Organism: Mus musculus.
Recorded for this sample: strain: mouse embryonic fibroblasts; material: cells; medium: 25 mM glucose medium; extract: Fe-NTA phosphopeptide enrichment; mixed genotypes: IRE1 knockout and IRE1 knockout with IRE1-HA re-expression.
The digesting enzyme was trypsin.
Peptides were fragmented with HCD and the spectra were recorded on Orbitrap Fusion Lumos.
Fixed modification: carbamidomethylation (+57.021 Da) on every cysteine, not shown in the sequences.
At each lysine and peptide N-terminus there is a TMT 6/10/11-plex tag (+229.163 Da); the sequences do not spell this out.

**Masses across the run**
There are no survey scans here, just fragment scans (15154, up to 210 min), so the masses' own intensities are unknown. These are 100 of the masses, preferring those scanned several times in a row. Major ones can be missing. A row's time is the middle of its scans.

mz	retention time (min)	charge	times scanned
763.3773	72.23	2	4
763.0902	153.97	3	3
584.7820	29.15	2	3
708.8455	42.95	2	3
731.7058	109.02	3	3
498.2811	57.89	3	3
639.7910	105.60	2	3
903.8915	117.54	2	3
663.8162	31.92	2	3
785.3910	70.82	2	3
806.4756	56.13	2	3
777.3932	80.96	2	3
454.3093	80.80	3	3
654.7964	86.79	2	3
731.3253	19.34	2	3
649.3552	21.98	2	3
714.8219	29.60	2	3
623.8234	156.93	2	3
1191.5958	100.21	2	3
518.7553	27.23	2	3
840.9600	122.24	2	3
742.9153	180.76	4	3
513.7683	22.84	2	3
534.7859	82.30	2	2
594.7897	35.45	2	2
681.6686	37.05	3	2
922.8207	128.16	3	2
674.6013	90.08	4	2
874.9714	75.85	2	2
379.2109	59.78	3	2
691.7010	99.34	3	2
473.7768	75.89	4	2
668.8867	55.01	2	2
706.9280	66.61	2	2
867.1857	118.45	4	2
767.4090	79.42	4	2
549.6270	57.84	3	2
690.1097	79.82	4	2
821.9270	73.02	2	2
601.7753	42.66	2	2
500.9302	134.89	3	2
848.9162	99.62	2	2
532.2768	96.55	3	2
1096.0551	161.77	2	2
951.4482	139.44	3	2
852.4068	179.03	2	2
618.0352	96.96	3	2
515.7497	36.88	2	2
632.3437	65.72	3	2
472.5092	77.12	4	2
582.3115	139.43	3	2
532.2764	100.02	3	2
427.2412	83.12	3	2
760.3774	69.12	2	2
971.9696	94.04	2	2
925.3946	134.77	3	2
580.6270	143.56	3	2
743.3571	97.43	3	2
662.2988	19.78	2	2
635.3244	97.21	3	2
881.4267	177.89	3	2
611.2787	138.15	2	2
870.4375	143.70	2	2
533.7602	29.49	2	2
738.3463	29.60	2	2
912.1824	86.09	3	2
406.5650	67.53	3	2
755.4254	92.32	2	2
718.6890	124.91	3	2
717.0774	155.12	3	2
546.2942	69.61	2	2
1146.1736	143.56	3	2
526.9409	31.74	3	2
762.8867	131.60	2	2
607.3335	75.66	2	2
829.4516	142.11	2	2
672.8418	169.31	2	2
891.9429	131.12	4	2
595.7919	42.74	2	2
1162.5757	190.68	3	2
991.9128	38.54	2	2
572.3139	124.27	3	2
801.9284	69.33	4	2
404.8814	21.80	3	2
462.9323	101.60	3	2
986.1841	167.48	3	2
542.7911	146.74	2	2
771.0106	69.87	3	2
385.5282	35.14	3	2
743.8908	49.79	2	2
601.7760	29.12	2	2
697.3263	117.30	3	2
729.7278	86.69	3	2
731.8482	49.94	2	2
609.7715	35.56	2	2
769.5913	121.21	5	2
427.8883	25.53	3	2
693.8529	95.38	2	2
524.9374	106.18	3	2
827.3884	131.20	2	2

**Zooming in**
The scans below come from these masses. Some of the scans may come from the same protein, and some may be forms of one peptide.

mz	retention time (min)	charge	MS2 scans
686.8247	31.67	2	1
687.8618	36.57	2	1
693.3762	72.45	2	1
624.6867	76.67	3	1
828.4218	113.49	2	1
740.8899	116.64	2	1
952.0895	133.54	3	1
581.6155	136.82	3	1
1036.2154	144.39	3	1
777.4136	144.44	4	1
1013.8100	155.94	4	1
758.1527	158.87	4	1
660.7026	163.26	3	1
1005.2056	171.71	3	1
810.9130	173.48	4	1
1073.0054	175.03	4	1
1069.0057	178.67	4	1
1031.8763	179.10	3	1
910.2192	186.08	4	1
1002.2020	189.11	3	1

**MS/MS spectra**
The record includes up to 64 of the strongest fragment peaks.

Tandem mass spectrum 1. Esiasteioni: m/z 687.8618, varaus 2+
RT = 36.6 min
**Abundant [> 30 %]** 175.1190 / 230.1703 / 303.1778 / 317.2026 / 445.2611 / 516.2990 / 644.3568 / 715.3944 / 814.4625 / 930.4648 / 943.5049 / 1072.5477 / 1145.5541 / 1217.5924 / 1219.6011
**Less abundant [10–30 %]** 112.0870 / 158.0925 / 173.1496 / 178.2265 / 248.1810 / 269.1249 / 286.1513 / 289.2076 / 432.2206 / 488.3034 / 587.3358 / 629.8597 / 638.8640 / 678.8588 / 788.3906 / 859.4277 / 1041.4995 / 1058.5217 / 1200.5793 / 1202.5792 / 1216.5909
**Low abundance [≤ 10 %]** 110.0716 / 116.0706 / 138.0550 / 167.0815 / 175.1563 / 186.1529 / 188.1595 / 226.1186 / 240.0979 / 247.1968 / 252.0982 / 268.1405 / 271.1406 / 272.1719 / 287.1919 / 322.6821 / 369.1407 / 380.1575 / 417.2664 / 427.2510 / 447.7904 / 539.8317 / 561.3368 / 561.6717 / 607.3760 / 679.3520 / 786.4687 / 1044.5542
Ranked matches:
1. SQAAGAVEEQR 0.99
Peaks accounted for: whole tag (230.1703) | b6 (715.3944) | y2 (303.1778) | y1 (175.1190) | b5 (644.3568) | b8 (943.5049) | b2 (445.2611) | b9 (1072.5477) | b1 (317.2026) | y9 (930.4648) | b3 (516.2990) | b7 (814.4625) | y3 (432.2206) | y8 (859.4277) | b4 (587.3358) | y10 (1058.5217) | y7 (788.3906) | y2-NH3 (286.1513) | a1 (289.2076) | a3 (488.3034) | y1-NH3 (158.0925) | immonium R-NH3 (112.0870) | p-H2O++ (678.8588) | y10-NH3 (1041.4995) | a9 (1044.5542) | a2 (417.2664) | a7 (786.4687) | b2-H2O (427.2510) | p-NH3++ (679.3520) | internal QAA (271.1406)

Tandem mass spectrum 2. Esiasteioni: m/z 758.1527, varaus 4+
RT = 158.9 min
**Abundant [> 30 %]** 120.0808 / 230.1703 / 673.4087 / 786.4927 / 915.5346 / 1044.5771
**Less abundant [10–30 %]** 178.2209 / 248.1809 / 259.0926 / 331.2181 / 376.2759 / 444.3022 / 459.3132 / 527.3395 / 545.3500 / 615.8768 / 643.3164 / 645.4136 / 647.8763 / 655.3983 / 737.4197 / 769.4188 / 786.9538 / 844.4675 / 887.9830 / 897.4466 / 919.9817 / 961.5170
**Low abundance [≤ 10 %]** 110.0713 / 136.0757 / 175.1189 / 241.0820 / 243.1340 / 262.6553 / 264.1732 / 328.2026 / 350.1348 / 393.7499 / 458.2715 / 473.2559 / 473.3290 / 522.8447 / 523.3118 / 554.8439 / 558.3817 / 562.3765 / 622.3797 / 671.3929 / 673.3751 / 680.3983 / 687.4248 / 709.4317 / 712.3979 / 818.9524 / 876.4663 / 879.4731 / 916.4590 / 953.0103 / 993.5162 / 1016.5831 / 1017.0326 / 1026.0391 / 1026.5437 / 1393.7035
Ranked matches:
1. TITQIEEFSDVNEGEKEVM[Oxidation]K 0.99
Peaks accounted for: b4 (673.4087) | whole tag (230.1703) | b7 (1044.5771) | b5 (786.4927) | b6 (915.5346) | immonium F (120.0808) | y9-CH4SO++ (737.4197) | y7-CH4SO++ (615.8768) | b3 (545.3500) | b2 (444.3022) | y12-CH4SO++ (887.9830) | b3-H2O (527.3395) | y1 (376.2759) | y10-CH4SO++ (786.9538) | y2-CH4SO (459.3132) | y9++ (769.4188) | b4-H2O (655.3983) | y12++ (919.9817) | y11-CH4SO++ (844.4675) | a4 (645.4136) | internal EE (259.0926) | y13-CH4SO++ (961.5170) | y7++ (647.8763) | b1 (331.2181) | y8-CH4SO++ (680.3983) | y5-CH4SO++ (522.8447) | y3-CH4SO (558.3817) | y2 (523.3118) | y10++ (818.9524) | internal IE (243.1340) | internal EE-H2O (241.0820) | y11++ (876.4663) | a7 (1016.5831) | b10 (1393.7035) | y4-CH4SO (687.4248) | internal EGEK (673.3751) | y8++ (712.3979) | y13++ (993.5162) | y5++ (554.8439) | y3 (622.3797) | internal FSD (350.1348)

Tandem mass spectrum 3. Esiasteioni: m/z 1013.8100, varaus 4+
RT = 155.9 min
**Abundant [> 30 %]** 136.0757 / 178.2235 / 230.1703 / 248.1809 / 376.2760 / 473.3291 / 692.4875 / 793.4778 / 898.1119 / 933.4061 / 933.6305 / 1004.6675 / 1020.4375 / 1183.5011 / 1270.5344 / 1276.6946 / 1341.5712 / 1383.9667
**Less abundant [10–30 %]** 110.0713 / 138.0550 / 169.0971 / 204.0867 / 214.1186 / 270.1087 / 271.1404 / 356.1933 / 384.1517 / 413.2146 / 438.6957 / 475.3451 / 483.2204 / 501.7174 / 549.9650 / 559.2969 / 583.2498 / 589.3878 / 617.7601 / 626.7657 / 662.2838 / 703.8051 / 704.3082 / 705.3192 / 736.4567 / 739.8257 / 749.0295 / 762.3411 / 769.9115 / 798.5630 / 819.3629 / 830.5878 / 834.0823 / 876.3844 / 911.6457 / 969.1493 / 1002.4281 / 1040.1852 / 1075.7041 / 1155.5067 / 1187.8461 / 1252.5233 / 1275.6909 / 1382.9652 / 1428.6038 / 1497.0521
Ranked matches:
1. SGGGGCGGGGSYSASSSSAAAAAAAAGAAVLPVKKPK 0.99
Peaks accounted for: y6 (1383.9667) | whole tag (230.1703) | y6++ (692.4875) | b11 (1020.4375) | y1 (376.2760) | b12 (1183.5011) | y2 (473.3291) | b13 (1270.5344) | b14 (1341.5712) | y12++ (933.6305) | y11++ (898.1119) | y14++ (1004.6675) | b10 (933.4061) | immonium Y (136.0757) | b6 (705.3192) | b11-H2O (1002.4281) | b8 (819.3629) | y7 (1497.0521) | y13++ (969.1493) | b9 (876.3844) | y7++ (749.0295) | b7 (762.3411) | b15 (1428.6038) | y16++ (1075.7041) | internal AAA (214.1186) | y9++ (834.0823) | y15++ (1040.1852) | internal PVKK (911.6457) | y4 (1187.8461) | b13-H2O (1252.5233) | y3 (830.5878) | internal AAAG (271.1404) | y8++ (798.5630) | a12 (1155.5067)

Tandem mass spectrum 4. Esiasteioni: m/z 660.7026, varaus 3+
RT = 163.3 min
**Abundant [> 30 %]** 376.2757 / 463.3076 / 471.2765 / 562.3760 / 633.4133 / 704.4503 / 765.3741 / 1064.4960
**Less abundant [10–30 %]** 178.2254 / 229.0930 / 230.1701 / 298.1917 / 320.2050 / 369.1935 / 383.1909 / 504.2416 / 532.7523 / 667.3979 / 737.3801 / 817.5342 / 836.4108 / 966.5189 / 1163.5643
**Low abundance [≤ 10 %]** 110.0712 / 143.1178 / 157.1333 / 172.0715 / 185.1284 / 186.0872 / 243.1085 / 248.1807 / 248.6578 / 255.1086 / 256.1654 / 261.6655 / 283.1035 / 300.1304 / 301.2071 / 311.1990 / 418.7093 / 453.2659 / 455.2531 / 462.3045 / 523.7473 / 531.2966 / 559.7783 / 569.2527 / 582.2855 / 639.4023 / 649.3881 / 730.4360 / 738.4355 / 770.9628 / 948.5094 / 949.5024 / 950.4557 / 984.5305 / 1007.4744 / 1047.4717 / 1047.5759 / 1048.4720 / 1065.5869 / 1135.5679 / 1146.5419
Ranked matches:
1. ATS[Phospho]PVANGGVLAAVSK 0.90
2. AT[Phospho]SPVANGGVLAAVSK 0.10
The doubt is over which residue is modified.
Peaks accounted for, taking the likeliest candidate: y2 (463.3076) | y4 (633.4133) | y3 (562.3760) | y5 (704.4503) | b5 (765.3741) | b3-H3PO4 (471.2765) | y1 (376.2757) | b9 (1064.4960) | b6 (836.4108) | whole tag (230.1701) | b10 (1163.5643) | y6 (817.5342) | b5-H3PO4 (667.3979) | b9-H3PO4 (966.5189) | a5 (737.3801) | internal NGG (229.0930) | internal NG (172.0715) | internal LA (185.1284) | b1 (301.2071) | b7 (950.4557) | b10-H3PO4 (1065.5869) | internal LA-CO (157.1333) | internal LAA (256.1654) | b9-NH3 iso1 (1048.4720) | b3 (569.2527) | b9-NH3 (1047.4717) | a10 (1135.5679) | internal ANG (243.1085) | y12-NH3++ (649.3881) | b6-H3PO4 (738.4355) | internal ANGG (300.1304) | internal AN (186.0872) | b10-NH3 (1146.5419) | b8 (1007.4744)

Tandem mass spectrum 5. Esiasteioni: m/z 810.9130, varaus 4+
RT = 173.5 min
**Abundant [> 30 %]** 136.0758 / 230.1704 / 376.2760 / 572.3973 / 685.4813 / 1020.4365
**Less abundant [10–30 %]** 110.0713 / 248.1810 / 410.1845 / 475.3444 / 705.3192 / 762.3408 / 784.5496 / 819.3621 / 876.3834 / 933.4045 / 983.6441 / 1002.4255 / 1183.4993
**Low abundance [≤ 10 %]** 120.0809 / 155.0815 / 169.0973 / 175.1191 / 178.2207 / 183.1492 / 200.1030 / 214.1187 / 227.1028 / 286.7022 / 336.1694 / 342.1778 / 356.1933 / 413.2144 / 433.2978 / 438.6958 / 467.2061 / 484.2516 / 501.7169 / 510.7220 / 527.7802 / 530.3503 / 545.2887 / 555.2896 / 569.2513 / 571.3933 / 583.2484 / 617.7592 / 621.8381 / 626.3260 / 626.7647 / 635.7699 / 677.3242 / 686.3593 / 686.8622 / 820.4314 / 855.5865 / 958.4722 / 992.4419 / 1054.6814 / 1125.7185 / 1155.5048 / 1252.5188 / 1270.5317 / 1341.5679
Relative to scan 3, the neutral mass is about 811.59 Da lighter. The peaks in common include scan 3's b8, b9, b10, b11, b12, b13, b14 and y1.
Ranked matches:
1. SGGGGCGGGGSYSASSSSAAAAAAAAGAAVLPVK 0.99
Peaks accounted for: y3 (572.3973) | y1 (376.2760) | whole tag (230.1704) | immonium Y (136.0758) | y4 (685.4813) | b11 (1020.4365) | b11-H2O (1002.4255) | b10 (933.4045) | b6 (705.3192) | b12 (1183.4993) | b8 (819.3621) | y2 (475.3444) | y5 (784.5496) | b9 (876.3834) | b7 (762.3408) | y8 (983.6441) | b14 (1341.5679) | y6 (855.5865) | b13 (1270.5317) | a11 (992.4419) | b5 (545.2887) | y3++ (286.7022) | y9 (1054.6814) | y10 (1125.7185) | internal AAG (200.1030) | a12 (1155.5048) | a6 (677.3242) | b13-H2O (1252.5188) | internal AAA (214.1187)

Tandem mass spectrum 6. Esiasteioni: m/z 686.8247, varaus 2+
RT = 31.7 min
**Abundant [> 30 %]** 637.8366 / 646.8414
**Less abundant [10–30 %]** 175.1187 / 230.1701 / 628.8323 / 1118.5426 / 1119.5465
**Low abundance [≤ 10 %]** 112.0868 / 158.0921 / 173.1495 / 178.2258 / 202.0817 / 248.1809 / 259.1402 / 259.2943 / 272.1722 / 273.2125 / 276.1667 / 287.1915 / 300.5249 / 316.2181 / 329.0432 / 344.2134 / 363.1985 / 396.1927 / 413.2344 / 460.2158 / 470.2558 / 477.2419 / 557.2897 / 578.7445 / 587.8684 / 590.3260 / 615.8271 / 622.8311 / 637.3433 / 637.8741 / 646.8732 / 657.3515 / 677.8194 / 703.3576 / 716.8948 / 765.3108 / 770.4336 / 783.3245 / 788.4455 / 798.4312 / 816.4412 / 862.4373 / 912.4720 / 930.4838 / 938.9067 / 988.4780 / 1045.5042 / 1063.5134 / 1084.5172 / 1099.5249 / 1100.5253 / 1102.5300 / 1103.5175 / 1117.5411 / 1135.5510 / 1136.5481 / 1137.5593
Ranked matches:
1. GGS[Phospho]GSQINSTR 0.99
Peaks accounted for: p-H3PO4++ (637.8366) | whole tag (230.1701) | y1 (175.1187) | y8 (862.4373) | b3-H3PO4 (413.2344) | p-H2O++ (677.8194) | b7-H3PO4 (798.4312) | b8-H3PO4 (912.4720) | b5-H3PO4 (557.2897) | y4-NH3 (460.2158) | y4 (477.2419) | b2 (344.2134) | y2-NH3 (259.1402) | y5 (590.3260) | y2 (276.1667) | b4-H3PO4 (470.2558) | y3 (363.1985) | b1 (287.1915) | b6-H2O (765.3108) | immonium R-NH3 (112.0868) | y10-H3PO4 (988.4780) | b6 (783.3245) | y1-NH3 (158.0921) | a2 (316.2181) | internal NS (202.0817)

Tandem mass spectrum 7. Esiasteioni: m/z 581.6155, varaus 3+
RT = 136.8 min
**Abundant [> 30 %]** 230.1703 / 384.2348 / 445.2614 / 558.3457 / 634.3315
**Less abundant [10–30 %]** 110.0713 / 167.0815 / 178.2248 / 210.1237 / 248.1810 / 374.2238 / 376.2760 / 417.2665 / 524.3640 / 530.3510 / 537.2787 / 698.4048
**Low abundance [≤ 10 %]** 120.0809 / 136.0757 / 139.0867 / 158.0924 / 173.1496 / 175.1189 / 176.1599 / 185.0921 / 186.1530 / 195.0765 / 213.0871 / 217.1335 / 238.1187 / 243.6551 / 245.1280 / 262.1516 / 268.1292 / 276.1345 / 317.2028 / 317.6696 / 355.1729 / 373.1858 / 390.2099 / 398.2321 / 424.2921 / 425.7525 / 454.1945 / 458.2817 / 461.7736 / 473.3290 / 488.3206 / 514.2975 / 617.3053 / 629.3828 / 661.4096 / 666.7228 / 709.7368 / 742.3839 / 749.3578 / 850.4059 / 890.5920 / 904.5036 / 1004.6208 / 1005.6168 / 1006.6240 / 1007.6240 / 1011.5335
Ranked matches:
1. SGALAS[Phospho]PTDPFQSR 0.99
Peaks accounted for: y5 (634.3315) | b3 (445.2614) | b4 (558.3457) | whole tag (230.1703) | a3 (417.2665) | a4 (530.3510) | y4 (537.2787) | b6-H3PO4 (698.4048) | b2 (374.2238) | y1 (175.1189) | b5 (629.3828) | immonium F (120.0809) | y7 (850.4059) | y3 (390.2099) | y3-NH3 (373.1858) | y5++ (317.6696) | y6 (749.3578) | y2 (262.1516) | y5-NH3 (617.3053) | b9-H3PO4 (1011.5335) | y1-NH3 (158.0924) | b1 (317.2028) | y2-NH3 (245.1280) | internal DP (213.0871) | internal FQ (276.1345) | internal DP-CO (185.0921)

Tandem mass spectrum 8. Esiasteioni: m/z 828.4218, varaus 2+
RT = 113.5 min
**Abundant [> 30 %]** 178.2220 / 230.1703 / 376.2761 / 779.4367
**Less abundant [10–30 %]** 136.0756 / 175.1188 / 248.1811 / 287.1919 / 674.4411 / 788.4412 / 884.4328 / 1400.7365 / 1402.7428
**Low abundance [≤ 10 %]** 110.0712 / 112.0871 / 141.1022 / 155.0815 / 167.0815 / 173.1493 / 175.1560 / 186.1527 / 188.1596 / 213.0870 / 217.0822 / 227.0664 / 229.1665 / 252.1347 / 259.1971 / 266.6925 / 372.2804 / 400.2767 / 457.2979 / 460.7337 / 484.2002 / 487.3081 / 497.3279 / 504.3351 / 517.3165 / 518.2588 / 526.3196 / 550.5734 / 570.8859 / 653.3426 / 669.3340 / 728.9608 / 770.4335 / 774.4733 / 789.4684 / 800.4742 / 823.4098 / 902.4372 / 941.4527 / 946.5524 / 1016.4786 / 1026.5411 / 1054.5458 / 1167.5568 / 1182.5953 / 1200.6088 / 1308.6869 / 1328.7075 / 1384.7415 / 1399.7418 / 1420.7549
Ranked matches:
1. GLGS[Phospho]NEDGLQK 0.99
Peaks accounted for: whole tag (230.1703) | p-H3PO4++ (779.4367) | y1 (376.2761) | y4 (674.4411) | b7-H3PO4 (884.4328) | b1 (287.1919) | a2 (372.2804) | b4-H3PO4 (526.3196) | b8-H3PO4 (941.4527) | b3 (457.2979) | b2 (400.2767) | y2 (504.3351) | b9-H3PO4 (1054.5458) | b10-H3PO4 (1182.5953) | a1 (259.1971) | y5 (789.4684) | y2-NH3 (487.3081)

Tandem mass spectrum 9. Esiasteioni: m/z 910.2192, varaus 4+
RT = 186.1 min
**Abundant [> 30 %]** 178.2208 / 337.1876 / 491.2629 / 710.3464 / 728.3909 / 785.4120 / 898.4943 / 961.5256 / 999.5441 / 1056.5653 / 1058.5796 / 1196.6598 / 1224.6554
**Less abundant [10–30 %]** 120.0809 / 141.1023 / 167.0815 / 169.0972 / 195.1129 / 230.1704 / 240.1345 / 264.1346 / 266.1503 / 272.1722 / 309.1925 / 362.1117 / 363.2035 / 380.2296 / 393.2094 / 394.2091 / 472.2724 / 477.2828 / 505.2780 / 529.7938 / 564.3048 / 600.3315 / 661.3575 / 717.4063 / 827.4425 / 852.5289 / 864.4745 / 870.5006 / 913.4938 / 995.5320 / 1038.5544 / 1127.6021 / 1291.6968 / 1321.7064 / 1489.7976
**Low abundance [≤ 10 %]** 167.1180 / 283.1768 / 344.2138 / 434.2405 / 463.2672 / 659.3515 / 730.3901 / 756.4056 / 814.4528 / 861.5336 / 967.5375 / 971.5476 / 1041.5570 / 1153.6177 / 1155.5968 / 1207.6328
Ranked matches:
1. NQQQGLTGPAPPPAQPPAAPAPPS[Phospho]PPFGFQLPR 0.99
Peaks accounted for: y9 (1058.5796) | b10 (1224.6554) | b8 (1056.5653) | b5 (785.4120) | y8 (961.5256) | internal PPPAQ (491.2629) | b6 (898.4943) | internal PPAA (337.1876) | y12++ (710.3464) | b7 (999.5441) | b4 (728.3909) | a10 (1196.6598) | internal PAP (266.1503) | y14-H3PO4 (1489.7976) | internal PPAQ (394.2091) | internal PPAAPA (505.2780) | whole tag (230.1704) | b3 (600.3315) | internal PPS[Phospho] (362.1117) | y9++ (529.7938) | b2 (472.2724) | y7 (864.4745) | internal PP (195.1129) | a6 (870.5006) | b11 (1321.7064) | y10-H3PO4++ (564.3048) | internal PA (169.0972) | internal PAPP (363.2035) | y2 (272.1722) | y18-H3PO4++ (913.4938) | internal PAA (240.1345) | internal PA-CO (141.1023) | y10-H3PO4 (1127.6021) | y6 (717.4063) | b8-H2O (1038.5544) | immonium F (120.0809) | y12-H3PO4++ (661.3575) | b1 (344.2138) | internal PP-CO (167.1180) | b9 (1153.6177) | b10-NH3 (1207.6328) | y9-NH3 (1041.5570) | internal PPAAP (434.2405) | a7 (971.5476)

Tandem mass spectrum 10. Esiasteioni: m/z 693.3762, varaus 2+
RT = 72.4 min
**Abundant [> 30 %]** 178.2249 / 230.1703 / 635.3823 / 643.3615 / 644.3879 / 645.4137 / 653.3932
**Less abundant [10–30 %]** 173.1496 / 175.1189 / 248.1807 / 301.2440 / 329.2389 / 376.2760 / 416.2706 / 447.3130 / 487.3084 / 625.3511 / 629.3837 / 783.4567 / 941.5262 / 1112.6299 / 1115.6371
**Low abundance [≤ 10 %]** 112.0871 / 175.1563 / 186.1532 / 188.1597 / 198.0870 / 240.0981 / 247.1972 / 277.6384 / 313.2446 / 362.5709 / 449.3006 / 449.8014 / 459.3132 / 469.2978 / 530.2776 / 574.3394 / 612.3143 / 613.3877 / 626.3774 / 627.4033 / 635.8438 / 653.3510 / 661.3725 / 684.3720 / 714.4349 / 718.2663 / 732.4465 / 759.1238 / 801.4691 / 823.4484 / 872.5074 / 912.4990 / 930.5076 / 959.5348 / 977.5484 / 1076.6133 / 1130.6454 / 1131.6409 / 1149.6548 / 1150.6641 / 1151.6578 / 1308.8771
Ranked matches:
1. VSASS[Phospho]PTAK 0.95
Peaks accounted for: whole tag (230.1703) | p-H3PO4++ (644.3879) | y4 (645.4137) | b5-H3PO4 (643.3615) | b1 (329.2389) | y1 (376.2760) | a1 (301.2440) | b3 (487.3084) | b2 (416.2706) | y2 (447.3130) | b4 (574.3394) | a3 (459.3132) | y8-H3PO4 (959.5348) | y5-H3PO4 (714.4349) | y6-H3PO4 (801.4691) | p-H2O++ (684.3720) | b3-H2O (469.2978) | y4-H2O (627.4033) | b8-H3PO4 (912.4990) | y7-H3PO4 (872.5074)

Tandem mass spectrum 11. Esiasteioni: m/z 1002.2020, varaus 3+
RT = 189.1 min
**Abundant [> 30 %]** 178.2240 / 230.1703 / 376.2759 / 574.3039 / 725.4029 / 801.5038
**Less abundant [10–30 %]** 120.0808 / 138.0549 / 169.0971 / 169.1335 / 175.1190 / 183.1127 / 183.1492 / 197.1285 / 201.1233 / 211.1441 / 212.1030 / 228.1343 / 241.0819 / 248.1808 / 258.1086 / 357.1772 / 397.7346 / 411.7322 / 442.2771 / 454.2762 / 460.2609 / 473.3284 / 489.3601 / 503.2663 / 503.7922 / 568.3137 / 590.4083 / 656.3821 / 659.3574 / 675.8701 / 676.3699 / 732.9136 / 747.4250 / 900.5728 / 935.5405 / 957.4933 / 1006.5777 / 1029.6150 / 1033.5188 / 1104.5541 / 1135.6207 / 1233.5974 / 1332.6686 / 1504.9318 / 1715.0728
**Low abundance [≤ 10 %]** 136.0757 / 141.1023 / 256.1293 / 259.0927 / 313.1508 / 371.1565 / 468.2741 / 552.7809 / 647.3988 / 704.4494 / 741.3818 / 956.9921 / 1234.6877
Ranked matches:
1. TEPVS[Phospho]PLAEVQEVSTVEVPNTLK 0.99
Peaks accounted for: y5 (801.5038) | whole tag (230.1703) | b5-H3PO4 (725.4029) | y1 (376.2759) | b9-H3PO4 (1135.6207) | b2 (460.2609) | b7-H3PO4 (935.5405) | internal EVQ (357.1772) | y7 (1029.6150) | b8 (1104.5541) | b4 (656.3821) | y2 (489.3601) | y6-NH3++ (442.2771) | y3 (590.4083) | b9 (1233.5974) | y6 (900.5728) | b8-H3PO4 (1006.5777) | b7 (1033.5188) | b10 (1332.6686) | internal PNT (313.1508) | y4 (704.4494) | b10-H3PO4 (1234.6877)

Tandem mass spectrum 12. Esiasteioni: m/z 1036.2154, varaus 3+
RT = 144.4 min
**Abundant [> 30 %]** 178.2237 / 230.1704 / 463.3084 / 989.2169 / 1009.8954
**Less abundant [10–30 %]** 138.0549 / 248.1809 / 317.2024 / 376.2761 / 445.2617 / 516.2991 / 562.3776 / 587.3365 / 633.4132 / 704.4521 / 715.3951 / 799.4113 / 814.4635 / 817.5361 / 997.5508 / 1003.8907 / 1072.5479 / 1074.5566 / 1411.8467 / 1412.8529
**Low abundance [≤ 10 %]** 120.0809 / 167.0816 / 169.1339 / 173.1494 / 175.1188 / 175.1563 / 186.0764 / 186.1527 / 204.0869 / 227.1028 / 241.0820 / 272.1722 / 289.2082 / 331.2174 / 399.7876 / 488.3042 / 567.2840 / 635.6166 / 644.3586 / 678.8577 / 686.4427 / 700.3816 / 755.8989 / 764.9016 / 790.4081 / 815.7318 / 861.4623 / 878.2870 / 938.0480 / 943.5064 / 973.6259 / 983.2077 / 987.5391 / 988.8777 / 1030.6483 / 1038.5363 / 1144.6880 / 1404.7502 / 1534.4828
Relative to scan 4, the neutral mass is about 1126.54 Da heavier. The peaks in common include scan 4's y1, y2, y3, y4, y5 and y6.
Ranked matches:
1. SQAAGAVEEQRATS[Phospho]PVANGGVLAAVSK 0.95
2. SQAAGAVEEQRAT[Phospho]SPVANGGVLAAVSK 0.05
The doubt is over which residue is modified.
Peaks accounted for, taking the likeliest candidate: whole tag (230.1704) | y2 (463.3084) | y1 (376.2761) | b2 (445.2617) | b14-H3PO4++ (799.4113) | y5 (704.4521) | b3 (516.2991) | y4 (633.4132) | b4 (587.3365) | b1 (317.2024) | b6 (715.3951) | b7 (814.4635) | y3 (562.3776) | y6 (817.5361) | y13 iso1 (1412.8529) | b9 (1072.5479) | y13 (1411.8467) | b8 (943.5064) | b11++ (678.8577) | b13-H2O++ (755.8989) | a1 (289.2082) | y10 (1144.6880) | b13++ (764.9016) | y9 (1030.6483) | b5 (644.3586) | a3 (488.3042) | y5-H2O (686.4427) | y8 (973.6259)

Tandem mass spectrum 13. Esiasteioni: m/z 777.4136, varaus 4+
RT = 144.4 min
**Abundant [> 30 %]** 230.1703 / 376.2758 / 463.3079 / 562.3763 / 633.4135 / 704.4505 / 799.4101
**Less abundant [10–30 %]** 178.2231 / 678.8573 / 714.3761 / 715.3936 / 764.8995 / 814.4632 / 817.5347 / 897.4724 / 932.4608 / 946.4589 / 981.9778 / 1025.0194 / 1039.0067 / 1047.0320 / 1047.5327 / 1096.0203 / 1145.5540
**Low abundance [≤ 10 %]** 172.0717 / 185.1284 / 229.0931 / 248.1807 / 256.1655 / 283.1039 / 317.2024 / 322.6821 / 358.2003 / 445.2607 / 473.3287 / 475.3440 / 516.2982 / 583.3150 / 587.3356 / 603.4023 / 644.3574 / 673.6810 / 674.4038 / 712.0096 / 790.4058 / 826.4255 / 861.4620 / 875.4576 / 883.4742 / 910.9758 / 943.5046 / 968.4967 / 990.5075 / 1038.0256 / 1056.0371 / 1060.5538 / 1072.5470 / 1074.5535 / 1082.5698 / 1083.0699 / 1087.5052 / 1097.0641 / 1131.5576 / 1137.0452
Same neutral mass as scan 12, in a different charge state and at about the same time. The peaks in common include scan 12's b11++, b13++, y1, y2, y3, y4, y5 and y6.
Ranked matches:
1. SQAAGAVEEQRATS[Phospho]PVANGGVLAAVSK 0.98
Peaks accounted for: y2 (463.3079) | b14-H3PO4++ (799.4101) | y1 (376.2758) | y4 (633.4135) | y3 (562.3763) | y5 (704.4505) | whole tag (230.1703) | b20++ (1096.0203) | b20-H3PO4++ iso1 (1047.5327) | b16++ (946.4589) | b6 (715.3936) | b17++ (981.9778) | b13++ (764.8995) | y6 (817.5347) | b21++ (1145.5540) | b20-H3PO4++ (1047.0320) | b12++ (714.3761) | b7 (814.4632) | b16-H3PO4++ (897.4724) | b18++ (1039.0067) | b11++ (678.8573) | y19++ iso1 (1083.0699) | internal NG (172.0717) | b5 (644.3574) | b8 (943.5046) | b9 (1072.5470) | b3 (516.2982) | b4 (587.3356) | b2 (445.2607) | internal LA (185.1284) | internal LAA (256.1655) | internal NGG (229.0931) | b21-NH3++ (1137.0452) | b20-NH3++ (1087.5052) | y19++ (1082.5698) | b1 (317.2024)

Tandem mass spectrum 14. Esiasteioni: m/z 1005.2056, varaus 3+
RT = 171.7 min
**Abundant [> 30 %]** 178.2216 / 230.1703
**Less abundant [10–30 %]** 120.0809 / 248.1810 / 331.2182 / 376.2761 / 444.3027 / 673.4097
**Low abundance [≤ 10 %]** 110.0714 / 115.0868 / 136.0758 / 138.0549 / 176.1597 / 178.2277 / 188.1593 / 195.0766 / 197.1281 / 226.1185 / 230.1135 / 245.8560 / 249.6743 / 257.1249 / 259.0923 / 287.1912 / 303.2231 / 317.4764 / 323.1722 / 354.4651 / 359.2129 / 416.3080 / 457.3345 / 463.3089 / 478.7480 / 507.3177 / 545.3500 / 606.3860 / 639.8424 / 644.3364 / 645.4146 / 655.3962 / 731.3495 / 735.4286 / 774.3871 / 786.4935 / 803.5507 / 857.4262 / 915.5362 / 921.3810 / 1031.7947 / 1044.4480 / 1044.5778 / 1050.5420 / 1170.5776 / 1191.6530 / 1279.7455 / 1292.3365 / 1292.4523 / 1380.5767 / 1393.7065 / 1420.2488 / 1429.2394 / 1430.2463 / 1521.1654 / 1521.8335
Compared with scan 2, the neutral mass is about 15.99 Da lighter. Recurring here: that scan's b2, b3, b4, b5, b6, b7, b10 and y1. Moved by the same mass: that scan's y2 to 507.3177, y3 to 606.3860.
Ranked matches:
1. TITQIEEFSDVNEGEKEVMK 0.99
Peaks accounted for: whole tag (230.1703) | y1 (376.2761) | b1 (331.2182) | b4 (673.4097) | immonium F (120.0809) | b2 (444.3027) | b10 (1393.7065) | y2 (507.3177) | b3 (545.3500) | a4 (645.4146) | b6 (915.5362) | b5 (786.4935) | a2 (416.3080) | a1 (303.2231) | y4 (735.4286) | b7 (1044.5778) | y4-H2O++ (359.2129) | y3 (606.3860) | b4-H2O (655.3962) | b8 (1191.6530) | y9 (1521.8335)

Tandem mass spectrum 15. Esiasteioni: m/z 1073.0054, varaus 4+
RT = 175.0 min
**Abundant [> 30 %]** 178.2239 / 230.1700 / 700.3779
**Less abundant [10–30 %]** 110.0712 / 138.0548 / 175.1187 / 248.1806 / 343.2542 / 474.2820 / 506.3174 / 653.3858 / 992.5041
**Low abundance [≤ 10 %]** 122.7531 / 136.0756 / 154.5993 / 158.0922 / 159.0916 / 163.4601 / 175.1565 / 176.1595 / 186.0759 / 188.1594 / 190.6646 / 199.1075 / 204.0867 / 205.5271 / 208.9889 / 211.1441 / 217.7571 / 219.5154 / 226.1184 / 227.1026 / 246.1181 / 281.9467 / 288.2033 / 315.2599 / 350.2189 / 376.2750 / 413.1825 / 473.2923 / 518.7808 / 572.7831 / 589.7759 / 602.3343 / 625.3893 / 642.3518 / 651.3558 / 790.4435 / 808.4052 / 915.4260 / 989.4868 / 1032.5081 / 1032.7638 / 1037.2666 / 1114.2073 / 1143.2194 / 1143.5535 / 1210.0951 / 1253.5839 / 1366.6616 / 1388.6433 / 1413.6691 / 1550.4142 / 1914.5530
Ranked matches:
1. LYFHSDTCLPLRPQEM[Oxidation]EVDS[Phospho]EDEKDPEWLR 0.90
Peaks accounted for: y5 (700.3779) | whole tag (230.1700) | b1 (343.2542) | y1 (175.1187) | b2 (506.3174) | immonium H (110.0712) | b3 (653.3858) | y3 (474.2820) | b6 (992.5041) | a1 (315.2599) | b4 (790.4435) | y8++ (651.3558) | immonium W (159.0916) | a3 (625.3893) | internal PE (227.1026) | internal DEK (602.3343) | y8-H2O++ (642.3518) | b9 (1366.6616) | y1-NH3 (158.0922) | b8 (1253.5839) | internal PQ (226.1184) | y2 (288.2033) | internal PEW (413.1825) | internal KD (473.2923) | immonium Y (136.0756) | internal LP (211.1441) | internal PE-CO (199.1075)

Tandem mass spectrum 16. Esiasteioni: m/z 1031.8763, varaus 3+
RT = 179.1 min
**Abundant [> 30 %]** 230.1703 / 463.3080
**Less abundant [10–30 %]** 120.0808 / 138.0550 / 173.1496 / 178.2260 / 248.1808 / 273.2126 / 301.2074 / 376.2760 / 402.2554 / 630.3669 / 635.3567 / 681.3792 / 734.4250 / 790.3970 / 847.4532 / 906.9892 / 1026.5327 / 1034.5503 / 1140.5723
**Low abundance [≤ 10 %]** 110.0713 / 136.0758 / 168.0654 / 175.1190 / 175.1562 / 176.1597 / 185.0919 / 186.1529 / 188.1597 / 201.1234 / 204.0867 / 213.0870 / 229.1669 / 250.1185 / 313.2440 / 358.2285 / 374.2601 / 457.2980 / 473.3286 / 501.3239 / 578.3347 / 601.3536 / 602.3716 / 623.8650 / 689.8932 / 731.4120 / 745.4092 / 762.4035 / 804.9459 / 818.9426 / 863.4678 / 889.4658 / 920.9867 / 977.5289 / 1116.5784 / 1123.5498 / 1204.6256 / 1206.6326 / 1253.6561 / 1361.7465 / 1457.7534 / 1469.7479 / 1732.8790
Ranked matches:
1. ATVECVKDQFGFINYEVGDSK 0.99
Peaks accounted for: whole tag (230.1703) | y2 (463.3080) | b8++ (681.3792) | y4 (635.3567) | y1 (376.2760) | b4 (630.3669) | b11++ (847.4532) | y5 (734.4250) | b1 (301.2074) | b5 (790.3970) | y7 (1026.5327) | a1 (273.2126) | b2 (402.2554) | y8 (1140.5723) | immonium F (120.0808) | b14++ (1034.5503) | y6 (863.4678) | b12++ (920.9867) | immonium Y (136.0758) | b8 (1361.7465) | a3 (473.3286) | b9++ (745.4092) | b6 (889.4658) | b3 (501.3239) | y3 (578.3347) | b10++ (818.9426) | b13++ (977.5289) | a4 (602.3716) | y9 (1253.6561) | a5 (762.4035) | a2 (374.2601) | internal TV (201.1234) | y8-NH3 (1123.5498) | y11 (1457.7534) | y13 (1732.8790) | internal KDQ (601.3536) | b7++ (623.8650)

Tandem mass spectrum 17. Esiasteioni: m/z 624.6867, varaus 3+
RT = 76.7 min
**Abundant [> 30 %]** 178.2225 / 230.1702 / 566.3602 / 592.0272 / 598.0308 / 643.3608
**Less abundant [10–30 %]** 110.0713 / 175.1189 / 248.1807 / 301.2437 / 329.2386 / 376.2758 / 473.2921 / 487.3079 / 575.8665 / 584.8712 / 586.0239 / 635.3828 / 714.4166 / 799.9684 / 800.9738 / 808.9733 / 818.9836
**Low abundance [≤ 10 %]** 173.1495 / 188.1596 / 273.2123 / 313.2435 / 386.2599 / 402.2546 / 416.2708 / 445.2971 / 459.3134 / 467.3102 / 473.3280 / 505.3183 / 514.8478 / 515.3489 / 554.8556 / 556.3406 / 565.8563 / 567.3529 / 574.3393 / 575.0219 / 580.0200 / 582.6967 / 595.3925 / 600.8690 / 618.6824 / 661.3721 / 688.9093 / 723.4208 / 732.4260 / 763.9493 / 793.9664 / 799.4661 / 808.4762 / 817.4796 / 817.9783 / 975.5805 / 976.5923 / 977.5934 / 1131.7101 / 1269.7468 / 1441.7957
Against scan 10, the neutral mass is about 486.30 Da heavier. Recurring here: scan 10's b1, b2, b3, b4 and y1. Moved by the same mass: scan 10's y4 to 1131.7101 (y6 here).
Ranked matches:
1. VSASS[Phospho]PTAKEK 0.98
Peaks accounted for: p-H3PO4+++ (592.0272) | whole tag (230.1702) | y6++ (566.3602) | b5-H3PO4 (643.3608) | a1 (301.2437) | y1 (376.2758) | b3 (487.3079) | b9-H3PO4++ (635.3828) | b1 (329.2386) | b2 (416.2708) | y10-H3PO4++ (723.4208) | y2 (505.3183) | y4++ (467.3102) | b4 (574.3393) | y7-H3PO4++ (600.8690) | a3 (459.3134) | b9-H3PO4 (1269.7468) | p-H2O+++ (618.6824) | y6 (1131.7101)

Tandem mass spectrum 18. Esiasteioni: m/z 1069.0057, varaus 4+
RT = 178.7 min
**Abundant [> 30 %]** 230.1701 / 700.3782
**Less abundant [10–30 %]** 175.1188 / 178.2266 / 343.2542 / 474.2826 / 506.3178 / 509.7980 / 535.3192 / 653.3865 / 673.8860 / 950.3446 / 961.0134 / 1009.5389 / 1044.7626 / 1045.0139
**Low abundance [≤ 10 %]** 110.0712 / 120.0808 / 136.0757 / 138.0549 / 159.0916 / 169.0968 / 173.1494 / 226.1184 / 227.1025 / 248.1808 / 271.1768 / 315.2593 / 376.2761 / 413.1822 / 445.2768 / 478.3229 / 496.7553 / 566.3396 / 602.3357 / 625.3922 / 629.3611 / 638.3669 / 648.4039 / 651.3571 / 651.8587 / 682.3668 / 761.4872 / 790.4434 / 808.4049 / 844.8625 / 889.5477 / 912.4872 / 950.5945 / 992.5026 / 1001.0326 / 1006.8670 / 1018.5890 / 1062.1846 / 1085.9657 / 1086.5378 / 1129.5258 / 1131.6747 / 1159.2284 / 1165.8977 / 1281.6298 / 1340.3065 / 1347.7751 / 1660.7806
Ranked matches:
1. LYFHSDTCLPLRPQEMEVDS[Phospho]EDEKDPEWLR 0.50
2. LYFHSDT[Phospho]CLPLRPQEMEVDSEDEKDPEWLR 0.40
The doubt is over which residue is modified.
Peaks accounted for, taking the likeliest candidate: y5 (700.3782) | whole tag (230.1701) | b2 (506.3178) | b1 (343.2542) | b3 (653.3865) | y1 (175.1188) | y3 (474.2826) | immonium H (110.0712) | b6 (992.5026) | a1 (315.2593) | b6++ (496.7553) | b4 (790.4434) | immonium W (159.0916) | internal PEW (413.1822) | internal PQ (226.1184) | immonium Y (136.0757) | internal PE (227.1025) | internal DEK (602.3357) | y8++ iso1 (651.8587) | a2 (478.3229) | y8++ (651.3571) | y2-NH3 (271.1768) | a3 (625.3922) | y5-H2O (682.3668) | immonium F (120.0808)

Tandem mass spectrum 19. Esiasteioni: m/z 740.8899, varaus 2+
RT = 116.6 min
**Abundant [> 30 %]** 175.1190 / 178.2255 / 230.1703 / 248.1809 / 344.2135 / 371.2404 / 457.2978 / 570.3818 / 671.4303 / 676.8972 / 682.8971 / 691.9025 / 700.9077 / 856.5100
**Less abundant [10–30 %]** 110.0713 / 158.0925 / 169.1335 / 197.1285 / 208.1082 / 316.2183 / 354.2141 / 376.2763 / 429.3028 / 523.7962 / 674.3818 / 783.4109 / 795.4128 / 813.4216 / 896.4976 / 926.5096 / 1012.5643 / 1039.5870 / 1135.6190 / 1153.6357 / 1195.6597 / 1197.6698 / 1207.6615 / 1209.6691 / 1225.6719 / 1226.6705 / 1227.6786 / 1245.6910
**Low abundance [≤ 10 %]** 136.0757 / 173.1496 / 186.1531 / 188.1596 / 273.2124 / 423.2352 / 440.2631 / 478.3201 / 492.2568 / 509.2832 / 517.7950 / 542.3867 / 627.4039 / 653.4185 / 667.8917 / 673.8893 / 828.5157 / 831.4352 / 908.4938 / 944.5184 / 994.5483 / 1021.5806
Ranked matches:
1. NLLTANSS[Phospho]PVR 0.98
Peaks accounted for: whole tag (230.1703) | p-H3PO4++ (691.9025) | b2 (457.2978) | b1 (344.2135) | y3 (371.2404) | y1 (175.1190) | b6 (856.5100) | b3 (570.3818) | b4 (671.4303) | a2 (429.3028) | b8-H3PO4 (1012.5643) | y8-H3PO4 (813.4216) | y3-NH3 (354.2141) | y10-H3PO4 (1039.5870) | b7-NH3 (926.5096) | internal PV-CO (169.1335) | internal PV (197.1285) | a1 (316.2183) | y1-NH3 (158.0925) | b4-H2O (653.4185) | a3 (542.3867) | a6 (828.5157)

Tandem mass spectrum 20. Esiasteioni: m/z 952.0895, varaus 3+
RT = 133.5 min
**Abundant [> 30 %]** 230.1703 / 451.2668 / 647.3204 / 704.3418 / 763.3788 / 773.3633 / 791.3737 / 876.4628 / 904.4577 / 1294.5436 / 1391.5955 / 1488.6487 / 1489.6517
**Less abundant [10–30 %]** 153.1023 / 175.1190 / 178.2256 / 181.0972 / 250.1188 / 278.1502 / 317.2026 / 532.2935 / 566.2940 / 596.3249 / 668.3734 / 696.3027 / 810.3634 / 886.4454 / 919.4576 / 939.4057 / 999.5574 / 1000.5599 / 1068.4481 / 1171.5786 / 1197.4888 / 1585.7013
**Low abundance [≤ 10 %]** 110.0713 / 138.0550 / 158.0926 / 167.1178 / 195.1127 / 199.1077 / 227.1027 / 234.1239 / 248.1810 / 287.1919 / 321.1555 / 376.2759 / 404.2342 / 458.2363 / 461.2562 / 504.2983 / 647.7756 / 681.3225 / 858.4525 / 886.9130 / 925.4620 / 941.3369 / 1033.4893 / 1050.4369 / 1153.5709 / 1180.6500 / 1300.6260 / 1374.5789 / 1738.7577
Ranked matches:
1. SSGADGSLPST[Phospho]PPPPEEEEDDLYR 0.60
2. SSGADGSLPS[Phospho]TPPPPEEEEDDLYR 0.35
The doubt is over which residue is modified.
Peaks accounted for, taking the likeliest candidate: b7 (791.3737) | b5 (647.3204) | b8 (904.4577) | y11 (1391.5955) | whole tag (230.1703) | y10 (1294.5436) | a7 (763.3788) | y12 iso1 (1489.6517) | a8 (876.4628) | y3 (451.2668) | b7-H2O (773.3633) | y12 (1488.6487) | b6 (704.3418) | y11++ (696.3027) | y1 (175.1190) | y4 (566.2940) | y13 (1585.7013) | b8-H2O (886.4454) | y8 (1068.4481) | b4 (532.2935) | b11-H3PO4 (1171.5786) | y7 (939.4057) | y9 (1197.4888) | y6 (810.3634) | b1 (317.2026) | internal PE (227.1027) | y10++ (647.7756) | internal PE-CO (199.1077) | internal PP (195.1127) | b2 (404.2342) | b3 (461.2562) | y2-NH3 (321.1555) | y5 (681.3225) | internal PP-CO (167.1178) | y11-NH3 (1374.5789) | a4 (504.2983) | y1-NH3 (158.0926) | y8-H2O (1050.4369)

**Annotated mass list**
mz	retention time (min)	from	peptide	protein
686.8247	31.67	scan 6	GGS[Phospho]GSQINSTR	Zfp36l2
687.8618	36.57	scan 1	SQAAGAVEEQR	Kti12
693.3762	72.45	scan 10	VSASS[Phospho]PTAK	Phf20
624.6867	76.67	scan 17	VSASS[Phospho]PTAKEK	Phf20
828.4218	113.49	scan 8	GLGS[Phospho]NEDGLQK	Trim47
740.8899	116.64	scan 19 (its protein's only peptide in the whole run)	NLLTANSS[Phospho]PVR	Utp14b (rests on one peptide)
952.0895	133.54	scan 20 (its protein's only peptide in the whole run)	SSGADGSLPST[Phospho]PPPPEEEEDDLYR (site uncertain)	Mcl1 (rests on one peptide)
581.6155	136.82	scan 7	SGALAS[Phospho]PTDPFQSR	Trim47
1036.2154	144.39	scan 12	SQAAGAVEEQRATS[Phospho]PVANGGVLAAVSK (site uncertain)	Kti12
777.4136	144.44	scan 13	SQAAGAVEEQRATS[Phospho]PVANGGVLAAVSK	Kti12
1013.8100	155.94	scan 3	SGGGGCGGGGSYSASSSSAAAAAAAAGAAVLPVKKPK	Suz12
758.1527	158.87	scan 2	TITQIEEFSDVNEGEKEVM[Oxidation]K	Suz12
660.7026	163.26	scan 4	ATS[Phospho]PVANGGVLAAVSK (site uncertain)	Kti12
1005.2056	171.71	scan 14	TITQIEEFSDVNEGEKEVMK	Suz12
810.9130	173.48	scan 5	SGGGGCGGGGSYSASSSSAAAAAAAAGAAVLPVK	Suz12
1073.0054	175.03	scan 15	LYFHSDTCLPLRPQEM[Oxidation]EVDS[Phospho]EDEKDPEWLR	Suz12
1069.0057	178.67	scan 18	LYFHSDTCLPLRPQEMEVDS[Phospho]EDEKDPEWLR (site uncertain)	Suz12
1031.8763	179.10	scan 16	ATVECVKDQFGFINYEVGDSK	Csde1
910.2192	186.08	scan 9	NQQQGLTGPAPPPAQPPAAPAPPS[Phospho]PPFGFQLPR	Zfp36l2
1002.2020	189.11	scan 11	TEPVS[Phospho]PLAEVQEVSTVEVPNTLK	Phf20

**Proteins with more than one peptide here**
- Scans 1, 4, 12 and 13: 3 peptides of Protein KTI12 homolog (Kti12, Q9D1R2). These scans cover residues 144-170 of its 351 residues.
- Scans 2, 3, 5, 14, 15 and 18: 4 peptides of Polycomb protein Suz12 (Suz12, Q80U70). These scans cover residues 41-77, 566-595 and 598-617 of its 741 residues.
- Scans 6 and 9: 2 peptides of mRNA decay activator protein ZFP36L2 (Zfp36l2, P23949). These scans cover residues 145-155 and 393-425 of its 484 residues.
- Scans 7 and 8: 2 peptides of E3 ubiquitin-protein ligase TRIM47 (Trim47, Q8C0E3). These scans cover residues 390-400 and 586-599 of its 641 residues.
- Scans 10, 11 and 17: 3 peptides of PHD finger protein 20 (Phf20, Q8BLG0). These scans cover residues 414-436 and 518-528 of its 1010 residues.